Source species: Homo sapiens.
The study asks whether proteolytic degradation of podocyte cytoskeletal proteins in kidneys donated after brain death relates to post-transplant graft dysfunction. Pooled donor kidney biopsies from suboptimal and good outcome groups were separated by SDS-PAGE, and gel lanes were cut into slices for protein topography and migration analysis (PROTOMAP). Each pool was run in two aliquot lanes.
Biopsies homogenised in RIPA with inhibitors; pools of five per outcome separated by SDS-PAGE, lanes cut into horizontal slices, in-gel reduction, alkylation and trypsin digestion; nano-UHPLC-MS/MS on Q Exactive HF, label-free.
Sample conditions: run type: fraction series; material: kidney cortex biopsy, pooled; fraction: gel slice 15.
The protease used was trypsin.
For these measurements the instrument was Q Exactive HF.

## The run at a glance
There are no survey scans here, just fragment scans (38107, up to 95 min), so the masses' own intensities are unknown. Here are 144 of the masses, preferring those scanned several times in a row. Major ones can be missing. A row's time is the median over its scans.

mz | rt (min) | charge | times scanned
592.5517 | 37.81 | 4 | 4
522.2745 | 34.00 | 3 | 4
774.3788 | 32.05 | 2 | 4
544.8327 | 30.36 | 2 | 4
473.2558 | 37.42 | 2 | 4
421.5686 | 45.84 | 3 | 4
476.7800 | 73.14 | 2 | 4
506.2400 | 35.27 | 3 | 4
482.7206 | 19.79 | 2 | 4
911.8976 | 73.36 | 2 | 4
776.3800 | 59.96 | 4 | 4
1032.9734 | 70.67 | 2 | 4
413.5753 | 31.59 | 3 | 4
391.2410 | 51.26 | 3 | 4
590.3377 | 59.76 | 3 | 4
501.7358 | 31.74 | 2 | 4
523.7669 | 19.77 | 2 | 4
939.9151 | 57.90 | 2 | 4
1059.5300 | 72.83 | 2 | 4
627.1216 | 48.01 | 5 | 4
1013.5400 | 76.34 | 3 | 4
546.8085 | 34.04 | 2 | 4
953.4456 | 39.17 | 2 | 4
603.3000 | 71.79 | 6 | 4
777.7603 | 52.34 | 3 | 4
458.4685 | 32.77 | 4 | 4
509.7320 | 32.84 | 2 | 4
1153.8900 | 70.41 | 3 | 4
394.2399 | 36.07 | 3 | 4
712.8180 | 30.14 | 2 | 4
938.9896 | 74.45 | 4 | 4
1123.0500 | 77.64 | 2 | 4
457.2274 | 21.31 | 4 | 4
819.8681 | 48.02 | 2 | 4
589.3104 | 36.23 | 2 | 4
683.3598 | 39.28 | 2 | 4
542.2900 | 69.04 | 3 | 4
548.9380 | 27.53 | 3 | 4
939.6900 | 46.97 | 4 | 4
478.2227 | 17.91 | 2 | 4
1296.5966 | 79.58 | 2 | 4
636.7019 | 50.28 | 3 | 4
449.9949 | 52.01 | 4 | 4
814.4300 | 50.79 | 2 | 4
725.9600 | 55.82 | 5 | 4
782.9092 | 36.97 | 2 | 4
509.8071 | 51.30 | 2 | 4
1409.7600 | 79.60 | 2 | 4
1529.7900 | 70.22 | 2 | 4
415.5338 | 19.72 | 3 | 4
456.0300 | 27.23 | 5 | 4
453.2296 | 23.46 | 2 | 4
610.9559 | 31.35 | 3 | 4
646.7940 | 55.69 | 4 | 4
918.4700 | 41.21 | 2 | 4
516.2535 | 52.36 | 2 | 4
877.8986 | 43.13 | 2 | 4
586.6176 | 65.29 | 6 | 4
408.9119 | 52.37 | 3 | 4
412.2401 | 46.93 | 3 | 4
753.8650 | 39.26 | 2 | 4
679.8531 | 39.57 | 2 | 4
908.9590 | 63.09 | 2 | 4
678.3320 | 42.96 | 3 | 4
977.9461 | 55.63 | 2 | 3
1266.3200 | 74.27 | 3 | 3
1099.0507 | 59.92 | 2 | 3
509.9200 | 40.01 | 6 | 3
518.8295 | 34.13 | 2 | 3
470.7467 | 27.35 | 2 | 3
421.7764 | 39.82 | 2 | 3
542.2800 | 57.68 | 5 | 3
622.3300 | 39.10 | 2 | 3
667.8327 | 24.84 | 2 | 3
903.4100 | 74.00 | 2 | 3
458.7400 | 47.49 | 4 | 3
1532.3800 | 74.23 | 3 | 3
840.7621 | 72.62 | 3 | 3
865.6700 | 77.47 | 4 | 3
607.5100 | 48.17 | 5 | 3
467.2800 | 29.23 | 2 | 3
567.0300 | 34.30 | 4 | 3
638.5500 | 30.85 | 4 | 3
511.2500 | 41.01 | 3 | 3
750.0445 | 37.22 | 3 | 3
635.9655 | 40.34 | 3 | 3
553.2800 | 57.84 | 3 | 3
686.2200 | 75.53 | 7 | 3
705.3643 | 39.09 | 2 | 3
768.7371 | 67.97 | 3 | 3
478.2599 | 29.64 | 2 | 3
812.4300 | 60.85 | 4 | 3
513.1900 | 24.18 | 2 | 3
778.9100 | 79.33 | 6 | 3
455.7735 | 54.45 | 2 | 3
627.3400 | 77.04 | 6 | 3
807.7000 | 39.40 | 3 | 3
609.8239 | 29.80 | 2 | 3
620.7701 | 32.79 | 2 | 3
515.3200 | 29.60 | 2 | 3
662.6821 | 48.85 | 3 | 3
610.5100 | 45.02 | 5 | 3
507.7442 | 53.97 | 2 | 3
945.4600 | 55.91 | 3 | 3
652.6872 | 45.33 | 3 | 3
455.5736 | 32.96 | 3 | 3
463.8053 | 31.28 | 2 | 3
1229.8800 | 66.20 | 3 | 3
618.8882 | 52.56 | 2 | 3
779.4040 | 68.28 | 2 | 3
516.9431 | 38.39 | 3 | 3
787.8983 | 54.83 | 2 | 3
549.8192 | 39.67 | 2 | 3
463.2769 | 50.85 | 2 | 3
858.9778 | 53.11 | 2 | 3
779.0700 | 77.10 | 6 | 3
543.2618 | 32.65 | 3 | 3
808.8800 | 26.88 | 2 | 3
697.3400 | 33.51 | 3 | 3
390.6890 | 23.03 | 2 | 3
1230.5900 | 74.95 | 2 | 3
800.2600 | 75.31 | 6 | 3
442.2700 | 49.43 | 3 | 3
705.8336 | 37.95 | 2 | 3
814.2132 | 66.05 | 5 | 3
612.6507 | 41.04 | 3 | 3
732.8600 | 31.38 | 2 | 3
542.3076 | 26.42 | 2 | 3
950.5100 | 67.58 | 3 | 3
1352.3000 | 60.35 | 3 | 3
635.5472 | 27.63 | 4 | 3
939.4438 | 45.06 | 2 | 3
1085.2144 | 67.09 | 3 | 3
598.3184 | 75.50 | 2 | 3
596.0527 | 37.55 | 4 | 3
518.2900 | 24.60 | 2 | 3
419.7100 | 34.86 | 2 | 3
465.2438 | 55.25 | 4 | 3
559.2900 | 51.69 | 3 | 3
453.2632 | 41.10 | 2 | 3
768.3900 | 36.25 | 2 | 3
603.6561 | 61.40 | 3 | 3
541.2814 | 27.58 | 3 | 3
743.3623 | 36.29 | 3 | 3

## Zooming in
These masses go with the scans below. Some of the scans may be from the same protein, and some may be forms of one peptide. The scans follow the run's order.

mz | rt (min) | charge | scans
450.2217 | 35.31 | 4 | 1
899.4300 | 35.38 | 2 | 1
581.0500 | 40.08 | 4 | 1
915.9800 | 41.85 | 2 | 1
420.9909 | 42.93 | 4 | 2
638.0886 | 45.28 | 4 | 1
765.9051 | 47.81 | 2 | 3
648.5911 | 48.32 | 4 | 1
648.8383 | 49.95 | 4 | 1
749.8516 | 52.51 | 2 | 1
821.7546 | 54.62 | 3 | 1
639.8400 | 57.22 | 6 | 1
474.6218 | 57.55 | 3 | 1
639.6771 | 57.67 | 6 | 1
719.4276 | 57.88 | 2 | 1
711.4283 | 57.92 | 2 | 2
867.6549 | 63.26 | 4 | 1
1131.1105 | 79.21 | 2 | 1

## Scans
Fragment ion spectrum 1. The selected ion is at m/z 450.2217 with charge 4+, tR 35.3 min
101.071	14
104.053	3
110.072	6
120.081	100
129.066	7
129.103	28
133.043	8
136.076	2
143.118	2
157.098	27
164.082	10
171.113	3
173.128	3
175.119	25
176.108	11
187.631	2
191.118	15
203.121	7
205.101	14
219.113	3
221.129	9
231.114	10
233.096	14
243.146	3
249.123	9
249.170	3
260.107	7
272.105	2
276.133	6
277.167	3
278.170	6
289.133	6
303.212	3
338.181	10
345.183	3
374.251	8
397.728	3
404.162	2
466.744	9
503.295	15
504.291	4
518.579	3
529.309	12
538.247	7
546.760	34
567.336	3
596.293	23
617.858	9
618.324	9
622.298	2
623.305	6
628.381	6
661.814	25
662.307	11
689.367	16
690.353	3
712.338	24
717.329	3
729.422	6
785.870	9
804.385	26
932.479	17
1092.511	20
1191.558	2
Explained peaks: 120.081 [immonium F], 546.760 [y9^2], 129.103 [a2], 157.098 [b2], 804.385 [y7], 661.814 [y11^2], 175.119 [y1], 712.338 [y12^2], 596.293 [y10^2], 1092.511 [y9], 932.479 [y8], 191.118 [int(AF-CO)], 503.295 [y4], 233.096 [int(TM)], 101.071 [int(GA-CO)], 205.101 [int(TM-CO)], 231.114 [int(MV)], 221.129 [int(FT-CO)], 785.870 [y13^2], 466.744 [y8^2], 249.123 [int(FT)], 618.324 [y5], 133.043 [immonium C(cam)], 374.251 [y3], 203.121 [int(MV-CO)], 260.107 [int(VC[Carbamidomethyl])], 129.066 [int(GA)], 538.247 [y9-NH3^2], 289.133 [int(C[Carbamidomethyl]K)], 276.133 [int(GAF)], 104.053 [immonium M], 243.146 [y4-H2O^2], 345.183 [y6^2], 219.113 [int(AF)], 303.212 [y2], 187.631 [y3^2], 404.162 [int(C[Carbamidomethyl]KD)]
Peptide matches:
  VGAFTMVC[Carbamidomethyl]KDADEAKR [0.99]

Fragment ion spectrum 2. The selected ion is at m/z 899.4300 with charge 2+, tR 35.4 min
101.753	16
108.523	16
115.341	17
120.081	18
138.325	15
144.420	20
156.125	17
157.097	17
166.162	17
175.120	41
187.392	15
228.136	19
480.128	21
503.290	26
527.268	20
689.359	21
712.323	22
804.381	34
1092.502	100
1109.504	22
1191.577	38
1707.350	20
Same neutral mass as scan 1, in a different charge state and at about the same time. Recurring here: scan 1's b2, y1, y4, y7, y9 and y12^2.
Explained peaks: 1092.502 [y9], 175.120 [y1], 1191.577 [y10], 804.381 [y7], 503.290 [y4], 1109.504 [b10], 712.323 [y12^2], 689.359 [y6], 228.136 [b3], 120.081 [immonium F], 157.097 [b2]
Peptide matches:
  VGAFTMVC[Carbamidomethyl]KDADEAKR [0.90]

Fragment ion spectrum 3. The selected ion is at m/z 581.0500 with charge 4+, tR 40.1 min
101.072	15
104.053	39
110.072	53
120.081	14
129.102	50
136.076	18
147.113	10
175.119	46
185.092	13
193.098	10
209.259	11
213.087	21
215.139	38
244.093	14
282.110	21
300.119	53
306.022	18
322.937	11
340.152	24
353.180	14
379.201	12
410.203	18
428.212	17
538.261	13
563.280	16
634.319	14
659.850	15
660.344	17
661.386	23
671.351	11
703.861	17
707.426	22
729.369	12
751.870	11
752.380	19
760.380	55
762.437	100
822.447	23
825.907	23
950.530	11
Explained peaks: 760.380 [y14^2], 110.072 [immonium H], 175.119 [y1], 104.053 [immonium M], 340.152 [b3-NH3], 822.447 [y7], 825.907 [y15^2], 707.426 [y6], 136.076 [immonium Y], 410.203 [b4-H2O], 428.212 [b4], 101.072 [a1], 659.850 [y12^2], 244.093 [b2], 538.261 [b15^3], 950.530 [y8], 751.870 [y14-NH3^2]
Peptide matches:
  QDLAQLMNSSGSHKDLAGKYR selected as M+2 [0.90]

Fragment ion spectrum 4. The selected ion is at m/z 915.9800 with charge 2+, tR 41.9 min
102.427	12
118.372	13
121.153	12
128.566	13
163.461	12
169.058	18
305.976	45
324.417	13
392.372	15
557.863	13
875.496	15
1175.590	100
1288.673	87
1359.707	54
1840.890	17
Explained peaks: 1175.590 [y11], 1288.673 [y12], 1359.707 [y13], 875.496 [y8]
Peptide matches:
  ASAELALGENSEVLKSGR [0.60]
  anything else [0.40]

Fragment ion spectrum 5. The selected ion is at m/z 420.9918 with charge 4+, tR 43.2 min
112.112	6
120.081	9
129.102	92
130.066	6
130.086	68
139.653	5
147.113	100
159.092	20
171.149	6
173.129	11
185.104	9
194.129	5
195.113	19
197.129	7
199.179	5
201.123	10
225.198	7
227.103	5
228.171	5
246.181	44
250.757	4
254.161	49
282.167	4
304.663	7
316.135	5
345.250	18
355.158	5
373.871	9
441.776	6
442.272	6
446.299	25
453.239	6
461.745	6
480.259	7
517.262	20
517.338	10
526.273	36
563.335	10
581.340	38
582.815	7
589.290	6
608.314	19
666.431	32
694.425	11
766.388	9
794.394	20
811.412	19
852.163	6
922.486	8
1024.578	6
Explained peaks: 147.113 [y1], 129.102 [y1-H2O], 130.086 [y1-NH3], 254.161 [b2], 246.181 [y2], 526.273 [b8^2], 446.299 [y4], 517.262 [b8-H2O^2], 794.394 [b6], 159.092 [immonium W], 608.314 [b5], 345.250 [y3], 173.129 [y3^2], 517.338 [y5], 201.123 [int(TV)], 922.486 [b7], 480.259 [b4], 582.815 [b9^2], 304.663 [b5^2], 453.239 [b7-NH3^2], 461.745 [b7^2], 228.171 [y2-H2O], 227.103 [int(PE)]
Peptide matches:
  PRPEQWKEIATVVK [0.99]

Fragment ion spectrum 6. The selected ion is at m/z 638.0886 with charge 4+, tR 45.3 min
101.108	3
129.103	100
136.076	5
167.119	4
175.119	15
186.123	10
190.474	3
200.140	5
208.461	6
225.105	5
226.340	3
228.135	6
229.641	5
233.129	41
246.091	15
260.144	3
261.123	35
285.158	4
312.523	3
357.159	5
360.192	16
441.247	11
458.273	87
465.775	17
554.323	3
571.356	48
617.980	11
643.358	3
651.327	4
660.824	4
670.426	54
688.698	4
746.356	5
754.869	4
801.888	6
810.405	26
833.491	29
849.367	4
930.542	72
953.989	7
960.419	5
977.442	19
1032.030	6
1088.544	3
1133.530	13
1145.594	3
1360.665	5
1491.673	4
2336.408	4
Explained peaks: 458.273 [y4], 930.542 [y8], 670.426 [y6], 571.356 [y5], 233.129 [int(PY-CO)], 261.123 [int(PY)], 833.491 [y7], 810.405 [b15^2], 465.775 [y8^2], 360.192 [int(PYV)], 175.119 [y1], 246.091 [int(MN)], 441.247 [y4-NH3], 186.123 [int(GK)], 953.989 [y17^2], 801.888 [b15-NH3^2], 1032.030 [y19^2], 228.135 [int(NL)], 229.641 [y4^2], 746.356 [b14^2], 136.076 [immonium Y], 200.140 [int(NL-CO)], 357.159 [b3-NH3], 285.158 [int(NLG)], 660.824 [b12^2], 554.323 [y5-NH3], 1145.594 [y21^2], 101.108 [a1], 643.358 [b6], 260.144 [b2]
Peptide matches:
  KMNLGVGAYRDDNGKPYVLPSVR [0.99]

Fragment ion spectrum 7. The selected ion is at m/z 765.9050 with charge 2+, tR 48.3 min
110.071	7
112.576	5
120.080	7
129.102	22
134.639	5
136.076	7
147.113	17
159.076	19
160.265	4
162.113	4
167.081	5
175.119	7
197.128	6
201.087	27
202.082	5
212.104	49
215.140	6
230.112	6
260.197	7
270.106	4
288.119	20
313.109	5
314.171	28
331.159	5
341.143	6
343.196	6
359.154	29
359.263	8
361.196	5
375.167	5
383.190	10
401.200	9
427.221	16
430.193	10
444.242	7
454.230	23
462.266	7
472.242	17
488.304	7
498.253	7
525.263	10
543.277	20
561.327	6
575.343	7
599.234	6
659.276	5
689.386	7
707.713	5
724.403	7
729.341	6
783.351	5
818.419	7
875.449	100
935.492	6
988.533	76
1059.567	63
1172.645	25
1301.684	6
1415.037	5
Explained peaks: 875.449 [y8], 988.533 [y9], 1059.567 [y10], 212.104 [b3-H2O], 359.154 [b4], 314.171 [int(AEL)], 201.087 [int(AE)], 1172.645 [y11], 454.230 [b5-H2O], 129.102 [y1-H2O], 288.119 [int(SAE)], 543.277 [b6], 159.076 [b2], 147.113 [y1], 472.242 [b5], 430.193 [int(NSEV)], 525.263 [b6-H2O], 401.200 [y7-NH3^2], 359.263 [y3], 260.197 [y2], 488.304 [y4], 818.419 [y7], 444.242 [a5], 689.386 [y6], 575.343 [y5], 230.112 [b3], 1301.684 [y12], 341.143 [b4-H2O], 331.159 [a4], 202.082 [int(NS)], 270.106 [int(SAE-H2O)]
Peptide matches:
  ASAELALGENSEVLK [0.99]

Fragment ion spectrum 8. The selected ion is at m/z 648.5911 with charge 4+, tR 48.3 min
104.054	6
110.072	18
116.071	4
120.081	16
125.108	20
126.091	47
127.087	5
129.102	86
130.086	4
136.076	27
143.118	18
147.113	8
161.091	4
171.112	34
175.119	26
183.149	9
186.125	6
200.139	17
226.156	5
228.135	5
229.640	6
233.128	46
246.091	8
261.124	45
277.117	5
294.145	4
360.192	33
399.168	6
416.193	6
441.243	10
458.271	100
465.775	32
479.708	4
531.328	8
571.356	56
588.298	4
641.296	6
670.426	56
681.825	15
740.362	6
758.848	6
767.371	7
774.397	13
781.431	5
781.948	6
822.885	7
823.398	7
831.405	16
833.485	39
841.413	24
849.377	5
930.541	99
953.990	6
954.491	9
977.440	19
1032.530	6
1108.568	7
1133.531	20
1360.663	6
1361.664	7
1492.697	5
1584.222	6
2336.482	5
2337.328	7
Relative to scan 6, the neutral mass is about 42.01 Da heavier. Recurring here: that scan's y4, y4^2, y5, y6, y7, y8, y8^2 and y17^2. Shifted by that mass, divided by the ion's charge: that scan's b12^2 to 681.825, b15^2 to 831.405.
Explained peaks: 458.271 [y4], 930.541 [y8], 670.426 [y6], 571.356 [y5], 233.128 [int(PY-CO)], 261.124 [int(PY)], 833.485 [y7], 171.112 [b1], 360.192 [int(PYV)], 465.775 [y8^2], 136.076 [immonium Y], 175.119 [y1], 143.118 [a1], 200.139 [int(NL-CO)], 831.405 [b15^2], 681.825 [b12^2], 441.243 [y4-NH3], 954.491 [y17^2 13C], 246.091 [int(MN)], 822.885 [b15-NH3^2], 758.848 [b14-NH3^2], 416.193 [b3], 229.640 [y4^2], 399.168 [b3-NH3], 186.125 [int(GK)], 953.990 [y17^2], 104.054 [immonium M], 228.135 [int(NL)], 226.156 [int(KP)]
Peptide matches:
  [Acetyl]-KMNLGVGAYRDDNGKPYVLPSVR [0.80]
  anything else [0.20]

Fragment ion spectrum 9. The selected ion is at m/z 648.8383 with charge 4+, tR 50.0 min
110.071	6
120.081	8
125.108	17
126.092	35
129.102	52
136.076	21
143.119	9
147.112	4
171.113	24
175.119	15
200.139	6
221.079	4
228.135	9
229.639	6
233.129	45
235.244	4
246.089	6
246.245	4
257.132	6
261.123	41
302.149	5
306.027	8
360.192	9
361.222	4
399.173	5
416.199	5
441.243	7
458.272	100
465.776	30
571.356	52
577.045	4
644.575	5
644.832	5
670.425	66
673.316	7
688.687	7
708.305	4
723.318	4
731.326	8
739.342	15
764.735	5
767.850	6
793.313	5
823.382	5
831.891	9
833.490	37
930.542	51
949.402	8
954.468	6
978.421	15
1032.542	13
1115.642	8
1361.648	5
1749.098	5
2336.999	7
Explained peaks: none
Peptide matches: none found

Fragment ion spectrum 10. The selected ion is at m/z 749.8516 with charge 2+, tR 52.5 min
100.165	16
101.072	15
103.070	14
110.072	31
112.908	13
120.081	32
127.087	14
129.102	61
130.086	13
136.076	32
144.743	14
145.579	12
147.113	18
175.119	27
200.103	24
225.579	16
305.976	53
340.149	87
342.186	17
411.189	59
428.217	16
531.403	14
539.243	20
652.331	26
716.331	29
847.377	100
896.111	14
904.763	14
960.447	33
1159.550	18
Explained peaks: 847.377 [y8], 340.149 [b3], 129.102 [y1-H2O], 411.189 [b4], 960.447 [y9], 110.072 [immonium H], 716.331 [y7], 652.331 [b6], 200.103 [int(AQ)], 539.243 [b5], 147.113 [y1], 1159.550 [y11], 428.217 [y4], 101.072 [immonium Q], 130.086 [y1-NH3]
Peptide matches:
  [Gln->pyro-Glu]-QDLAQLMNSSGSHK [0.99]

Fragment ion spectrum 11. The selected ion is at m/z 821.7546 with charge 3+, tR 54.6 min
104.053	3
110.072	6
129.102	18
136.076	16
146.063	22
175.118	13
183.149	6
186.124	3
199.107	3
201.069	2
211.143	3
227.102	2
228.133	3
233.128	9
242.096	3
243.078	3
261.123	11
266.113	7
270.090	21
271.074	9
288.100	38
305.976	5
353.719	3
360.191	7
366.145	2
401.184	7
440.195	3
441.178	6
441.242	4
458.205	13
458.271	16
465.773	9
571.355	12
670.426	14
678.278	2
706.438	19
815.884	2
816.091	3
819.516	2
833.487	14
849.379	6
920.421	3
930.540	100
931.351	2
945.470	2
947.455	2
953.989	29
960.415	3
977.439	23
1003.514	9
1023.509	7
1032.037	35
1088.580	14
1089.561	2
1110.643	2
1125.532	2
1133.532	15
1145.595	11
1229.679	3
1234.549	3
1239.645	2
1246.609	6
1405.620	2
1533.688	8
Compared with scan 6, the neutral mass is about 86.08 Da lighter. The peaks in common include scan 6's y5, y6, y7, y8, y8^2, y17^2, y19^2 and y21^2.
Explained peaks: 930.540 [y8], 288.100 [b2], 1032.037 [y19^2], 953.989 [y17^2], 146.063 [a1], 270.090 [b2-H2O], 136.076 [immonium Y], 458.271 [y4], 670.426 [y6], 833.487 [y7], 1088.580 [y20^2], 175.118 [y1], 458.205 [b4], 571.355 [y5], 261.123 [int(PY)], 1145.595 [y21^2], 233.128 [int(PY-CO)], 465.773 [y8^2], 1003.514 [y18^2], 271.074 [b2-NH3], 1023.509 [y19-NH3^2], 360.191 [int(PYV)], 401.184 [b3], 183.149 [int(LP-CO)], 441.178 [b4-NH3], 441.242 [y4-NH3], 211.143 [int(LP)], 228.133 [int(NL)], 104.053 [immonium M], 1234.549 [b11], 440.195 [b4-H2O], 186.124 [int(GK)], 1405.620 [b13], 945.470 [y17-NH3^2], 815.884 [b15^2]
Peptide matches:
  [Delta:H(2)C(2)]-M[Oxidation]NLGVGAYRDDNGKPYVLPSVR [0.85]
  anything else [0.15]

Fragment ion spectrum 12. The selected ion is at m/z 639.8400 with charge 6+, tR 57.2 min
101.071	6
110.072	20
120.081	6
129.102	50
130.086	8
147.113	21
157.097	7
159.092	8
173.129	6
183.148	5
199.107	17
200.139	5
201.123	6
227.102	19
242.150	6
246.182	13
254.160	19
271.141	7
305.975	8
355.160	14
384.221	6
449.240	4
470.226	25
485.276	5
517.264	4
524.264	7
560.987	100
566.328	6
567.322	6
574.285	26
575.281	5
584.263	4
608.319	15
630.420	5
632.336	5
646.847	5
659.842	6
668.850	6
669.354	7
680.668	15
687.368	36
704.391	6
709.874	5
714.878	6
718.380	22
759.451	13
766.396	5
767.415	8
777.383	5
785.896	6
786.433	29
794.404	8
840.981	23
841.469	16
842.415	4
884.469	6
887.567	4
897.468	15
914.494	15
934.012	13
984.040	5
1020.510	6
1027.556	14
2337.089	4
Explained peaks: 129.102 [y1-H2O], 147.113 [y1], 110.072 [immonium H], 841.469 [y14^2], 1027.556 [y18^2], 246.182 [y2], 759.451 [y7], 159.092 [immonium W], 130.086 [y1-NH3], 767.415 [b7], 173.129 [y3^2], 101.071 [immonium Q], 714.878 [y12^2], 630.420 [y6], 183.148 [a2], 887.567 [y8]
Peptide matches:
  IPEQSVLLLHAC[Carbamidomethyl]AHNPTGVDPRPEQ[Deamidated]WKEIATVVK [0.40]
  IPEQSVLLLHAC[Carbamidomethyl]AHN[Deamidated]PTGVDPRPEQWKEIATVVK [0.15]
  IPEQSVLLLHAC[Carbamidomethyl]AHNPTGVDPRPEQWKEIATVVK selected as M+1 [0.15]
  IPEQ[Deamidated]SVLLLHAC[Carbamidomethyl]AHNPTGVDPRPEQWKEIATVVK [0.10]
  anything else [0.20]

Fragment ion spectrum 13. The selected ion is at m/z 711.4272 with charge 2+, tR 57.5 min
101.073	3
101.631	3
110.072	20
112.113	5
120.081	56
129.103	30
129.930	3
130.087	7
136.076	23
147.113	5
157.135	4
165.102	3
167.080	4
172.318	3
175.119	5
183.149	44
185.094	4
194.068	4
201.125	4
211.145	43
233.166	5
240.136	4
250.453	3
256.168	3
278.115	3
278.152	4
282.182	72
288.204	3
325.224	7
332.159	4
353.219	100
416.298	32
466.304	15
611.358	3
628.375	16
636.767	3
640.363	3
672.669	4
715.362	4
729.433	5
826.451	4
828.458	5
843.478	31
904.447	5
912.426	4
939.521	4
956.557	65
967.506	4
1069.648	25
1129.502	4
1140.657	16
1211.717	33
Explained peaks: 353.219 [b4], 282.182 [b3], 956.557 [y8], 183.149 [a2], 211.145 [b2], 1211.717 [y11], 416.298 [y3], 843.478 [y7], 129.103 [y1-H2O], 1069.648 [y9], 628.375 [y5], 1140.657 [y10], 466.304 [b5], 325.224 [a4], 130.087 [y1-NH3], 729.433 [y6], 112.113 [a1], 147.113 [y1], 826.451 [y7-NH3], 939.521 [y8-NH3], 256.168 [int(AAI)], 611.358 [y5-NH3]
Peptide matches:
  [Delta:H(2)C(2)]-IAAAILNTPDLRK [0.90]

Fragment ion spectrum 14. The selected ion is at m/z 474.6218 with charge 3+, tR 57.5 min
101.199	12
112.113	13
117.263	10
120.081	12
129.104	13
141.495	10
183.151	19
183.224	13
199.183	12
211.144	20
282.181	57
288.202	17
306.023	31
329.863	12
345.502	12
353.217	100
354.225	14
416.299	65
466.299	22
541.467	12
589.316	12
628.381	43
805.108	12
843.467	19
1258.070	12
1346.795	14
Same neutral mass as scan 13, in a different charge state and at about the same time. Recurring here: that scan's b2, b3, b4, b5, y3, y5 and y7.
Explained peaks: 353.217 [b4], 416.299 [y3], 282.181 [b3], 628.381 [y5], 466.299 [b5], 211.144 [b2], 843.467 [y7], 183.151 [a2], 112.113 [a1]
Peptide matches:
  [Delta:H(2)C(2)]-IAAAILNTPDLRK [0.90]

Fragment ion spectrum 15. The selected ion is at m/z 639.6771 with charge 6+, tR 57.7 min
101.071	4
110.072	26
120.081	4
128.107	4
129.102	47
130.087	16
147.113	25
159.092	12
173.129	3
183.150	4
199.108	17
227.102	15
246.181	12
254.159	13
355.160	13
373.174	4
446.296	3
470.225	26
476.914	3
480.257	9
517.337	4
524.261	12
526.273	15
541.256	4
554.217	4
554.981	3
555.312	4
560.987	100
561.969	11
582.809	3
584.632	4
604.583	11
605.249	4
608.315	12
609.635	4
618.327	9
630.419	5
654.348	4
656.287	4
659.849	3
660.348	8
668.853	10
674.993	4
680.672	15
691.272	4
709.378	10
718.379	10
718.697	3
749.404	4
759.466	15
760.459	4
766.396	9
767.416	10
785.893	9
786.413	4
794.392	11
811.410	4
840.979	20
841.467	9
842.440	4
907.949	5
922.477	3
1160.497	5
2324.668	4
Relative to scan 5, this peptide measures about 2152.08 Da heavier. The peaks in common include that scan's y1, y2, y3^2, y4 and y5.
Explained peaks: 560.987 [y14^3], 129.102 [y1-H2O], 470.225 [int(PTGVD)], 110.072 [immonium H], 147.113 [y1], 840.979 [y14^2], 199.108 [int(PT)], 130.087 [y1-NH3], 227.102 [int(PE)], 759.466 [y7], 355.160 [int(PEQ)], 159.092 [immonium W], 246.181 [y2], 608.315 [int(PRPEQ)], 561.969 [b15^3], 794.392 [int(PRPEQW)], 767.416 [precursor^5], 480.257 [int(PRPE)], 630.419 [y6], 373.174 [int(TGVD)], 842.440 [b15^2], 517.337 [y5], 654.348 [b6], 183.150 [a2], 101.071 [immonium Q], 173.129 [y3^2], 446.296 [y4]
Peptide matches:
  IPEQSVLLLHAC[Carbamidomethyl]AHNPTGVDPRPEQWKEIATVVK [0.90]

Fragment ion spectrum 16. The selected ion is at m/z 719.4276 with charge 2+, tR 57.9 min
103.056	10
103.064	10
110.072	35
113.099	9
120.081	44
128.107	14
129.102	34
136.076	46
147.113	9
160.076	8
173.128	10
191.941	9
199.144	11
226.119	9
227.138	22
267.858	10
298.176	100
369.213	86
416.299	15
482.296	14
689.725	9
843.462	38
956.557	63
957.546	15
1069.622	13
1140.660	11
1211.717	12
Against scan 14, this peptide measures about 16.00 Da heavier. Recurring here: scan 14's y3 and y7. Shifted by that mass: scan 14's b2 to 227.138, b3 to 298.176, b4 to 369.213, b5 to 482.296.
Explained peaks: 298.176 [b3], 369.213 [b4], 956.557 [y8], 843.462 [y7], 129.102 [y1-H2O], 227.138 [b2], 416.299 [y3], 128.107 [a1], 482.296 [b5], 1069.622 [y9], 1211.717 [y11], 1140.660 [y10], 199.144 [a2], 147.113 [y1]
Peptide matches:
  [Acetyl]-IAAAILNTPDLRK [0.85]
  anything else [0.15]

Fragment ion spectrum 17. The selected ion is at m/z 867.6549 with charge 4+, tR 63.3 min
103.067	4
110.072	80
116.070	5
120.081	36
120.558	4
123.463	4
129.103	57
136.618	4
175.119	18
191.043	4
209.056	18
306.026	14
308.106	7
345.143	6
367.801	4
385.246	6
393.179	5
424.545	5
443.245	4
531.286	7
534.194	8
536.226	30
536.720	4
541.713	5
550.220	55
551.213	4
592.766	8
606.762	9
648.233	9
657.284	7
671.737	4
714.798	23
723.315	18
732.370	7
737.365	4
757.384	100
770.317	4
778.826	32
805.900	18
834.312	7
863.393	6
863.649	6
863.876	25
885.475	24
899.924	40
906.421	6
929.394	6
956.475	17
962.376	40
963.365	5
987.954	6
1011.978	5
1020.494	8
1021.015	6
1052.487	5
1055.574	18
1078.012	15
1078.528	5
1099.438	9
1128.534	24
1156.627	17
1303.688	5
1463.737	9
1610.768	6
Explained peaks: 757.384 [y6], 110.072 [immonium H], 550.220 [b9^2], 899.924 [y15^2], 962.376 [b8], 120.081 [immonium F], 778.826 [b13^2], 863.876 [b15^2], 885.475 [y7], 1128.534 [y19^2], 714.798 [b12^2], 209.056 [b2], 805.900 [y13^2], 1055.574 [y9], 175.119 [y1], 956.475 [y16^2], 1156.627 [y10], 1078.012 [y18^2], 1463.737 [y12], 606.762 [b10^2], 1099.438 [b9], 648.233 [b6], 534.194 [b5], 1020.494 [y17^2], 657.284 [b11^2], 834.312 [b7], 732.370 [y12^2], 308.106 [int(FC[Carbamidomethyl])], 531.286 [y4], 929.394 [b16^2], 863.649 [precursor-NH3^4 13C], 863.393 [precursor-NH3^4], 1610.768 [y13], 541.713 [b9-NH3^2], 1303.688 [y11], 1011.978 [y17-NH3^2], 191.043 [b2-H2O], 443.245 [y7^2], 770.317 [b13-NH3^2]
Peptide matches:
  EGSTHNWQHITDQIGMFC[Carbamidomethyl]FTGLKPEQVER and a sodium ion in place of a proton (+21.982 Da), position not fixed by the fragments [0.90]

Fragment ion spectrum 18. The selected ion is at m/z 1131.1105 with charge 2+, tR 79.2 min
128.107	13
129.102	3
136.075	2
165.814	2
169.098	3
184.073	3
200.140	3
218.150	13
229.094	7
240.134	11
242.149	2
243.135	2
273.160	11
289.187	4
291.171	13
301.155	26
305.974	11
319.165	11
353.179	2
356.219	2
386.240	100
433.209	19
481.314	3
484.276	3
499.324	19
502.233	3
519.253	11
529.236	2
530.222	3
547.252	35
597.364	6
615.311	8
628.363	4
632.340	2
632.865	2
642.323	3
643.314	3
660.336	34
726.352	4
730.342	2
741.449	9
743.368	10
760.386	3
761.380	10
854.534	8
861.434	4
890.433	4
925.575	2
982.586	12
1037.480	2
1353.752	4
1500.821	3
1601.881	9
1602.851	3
Explained peaks: 386.240 [y4], 547.252 [b4], 660.336 [b5], 301.155 [b2-H2O], 433.209 [b3], 499.324 [y5], 128.107 [a1], 291.171 [a2], 218.150 [y2], 982.586 [y10], 319.165 [b2], 240.134 [int(PAA)], 519.253 [a4], 761.380 [b6], 743.368 [b6-H2O], 1601.881 [y15], 741.449 [y7], 854.534 [y8], 229.094 [int(NN)], 890.433 [b7-H2O], 628.363 [y6], 1353.752 [y13], 289.187 [y3], 129.102 [y1-H2O], 1500.821 [y14], 169.098 [int(PA)], 642.323 [b5-H2O], 530.222 [b4-NH3], 200.140 [y2-H2O], 643.314 [b5-NH3], 529.236 [b4-H2O], 925.575 [y9], 136.075 [immonium Y], 242.149 [int(LGA)], 632.340 [a5], 356.219 [int(LLE)], 243.135 [int(EL)]
Peptide matches:
  [Acetyl]-LYNNITFEELGALLEIPAAK [0.90]

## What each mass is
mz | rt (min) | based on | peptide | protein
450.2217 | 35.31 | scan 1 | VGAFTMVC[Carbamidomethyl]KDADEAKR | GOT2
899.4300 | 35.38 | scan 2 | VGAFTMVC[Carbamidomethyl]KDADEAKR | GOT2
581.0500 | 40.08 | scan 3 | QDLAQLMNSSGSHKDLAGKYR selected as M+2 | COPS4
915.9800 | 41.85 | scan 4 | ASAELALGENSEVLKSGR (uncertain) | GOT2, if the peptide is right
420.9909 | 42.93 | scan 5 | PRPEQWKEIATVVK | GOT2
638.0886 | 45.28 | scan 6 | KMNLGVGAYRDDNGKPYVLPSVR | GOT2
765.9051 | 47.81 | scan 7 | ASAELALGENSEVLK | GOT2
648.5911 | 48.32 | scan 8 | [Acetyl]-KMNLGVGAYRDDNGKPYVLPSVR (uncertain) | GOT2, if the peptide is right
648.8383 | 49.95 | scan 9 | unassigned | -
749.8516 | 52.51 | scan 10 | [Gln->pyro-Glu]-QDLAQLMNSSGSHK | COPS4
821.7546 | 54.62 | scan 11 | [Delta:H(2)C(2)]-M[Oxidation]NLGVGAYRDDNGKPYVLPSVR | GOT2
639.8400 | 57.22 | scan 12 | IPEQSVLLLHAC[Carbamidomethyl]AHNPTGVDPRPEQ[Deamidated]WKEIATVVK (only a guess) | GOT2, if the peptide is right
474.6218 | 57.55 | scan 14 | [Delta:H(2)C(2)]-IAAAILNTPDLRK | GOT2
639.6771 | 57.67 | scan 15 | IPEQSVLLLHAC[Carbamidomethyl]AHNPTGVDPRPEQWKEIATVVK | GOT2
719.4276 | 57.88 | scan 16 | [Acetyl]-IAAAILNTPDLRK | GOT2
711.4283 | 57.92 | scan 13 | [Delta:H(2)C(2)]-IAAAILNTPDLRK | GOT2
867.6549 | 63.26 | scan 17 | EGSTHNWQHITDQIGMFC[Carbamidomethyl]FTGLKPEQVER with a sodium ion in place of a proton (+21.982 Da) (unlocalised) | GOT2
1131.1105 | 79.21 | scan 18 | [Acetyl]-LYNNITFEELGALLEIPAAK | COPS4

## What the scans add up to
- Scans 1, 2, 5, 6, 7, 11, 13, 14, 15, 16 and 17: 8 peptides of Aspartate aminotransferase, mitochondrial (GOT2, P00505). These scans cover residues 59-81, 108-122, 201-234, 288-303, 326-338 and 365-393 of its 430 residues. Scans 4, 8 and 12 may belong here too.
- Scans 3, 10 and 18: 3 peptides of COP9 signalosome complex subunit 4 (COPS4, Q9BT78). These scans cover residues 7-27 and 315-334 of its 406 residues.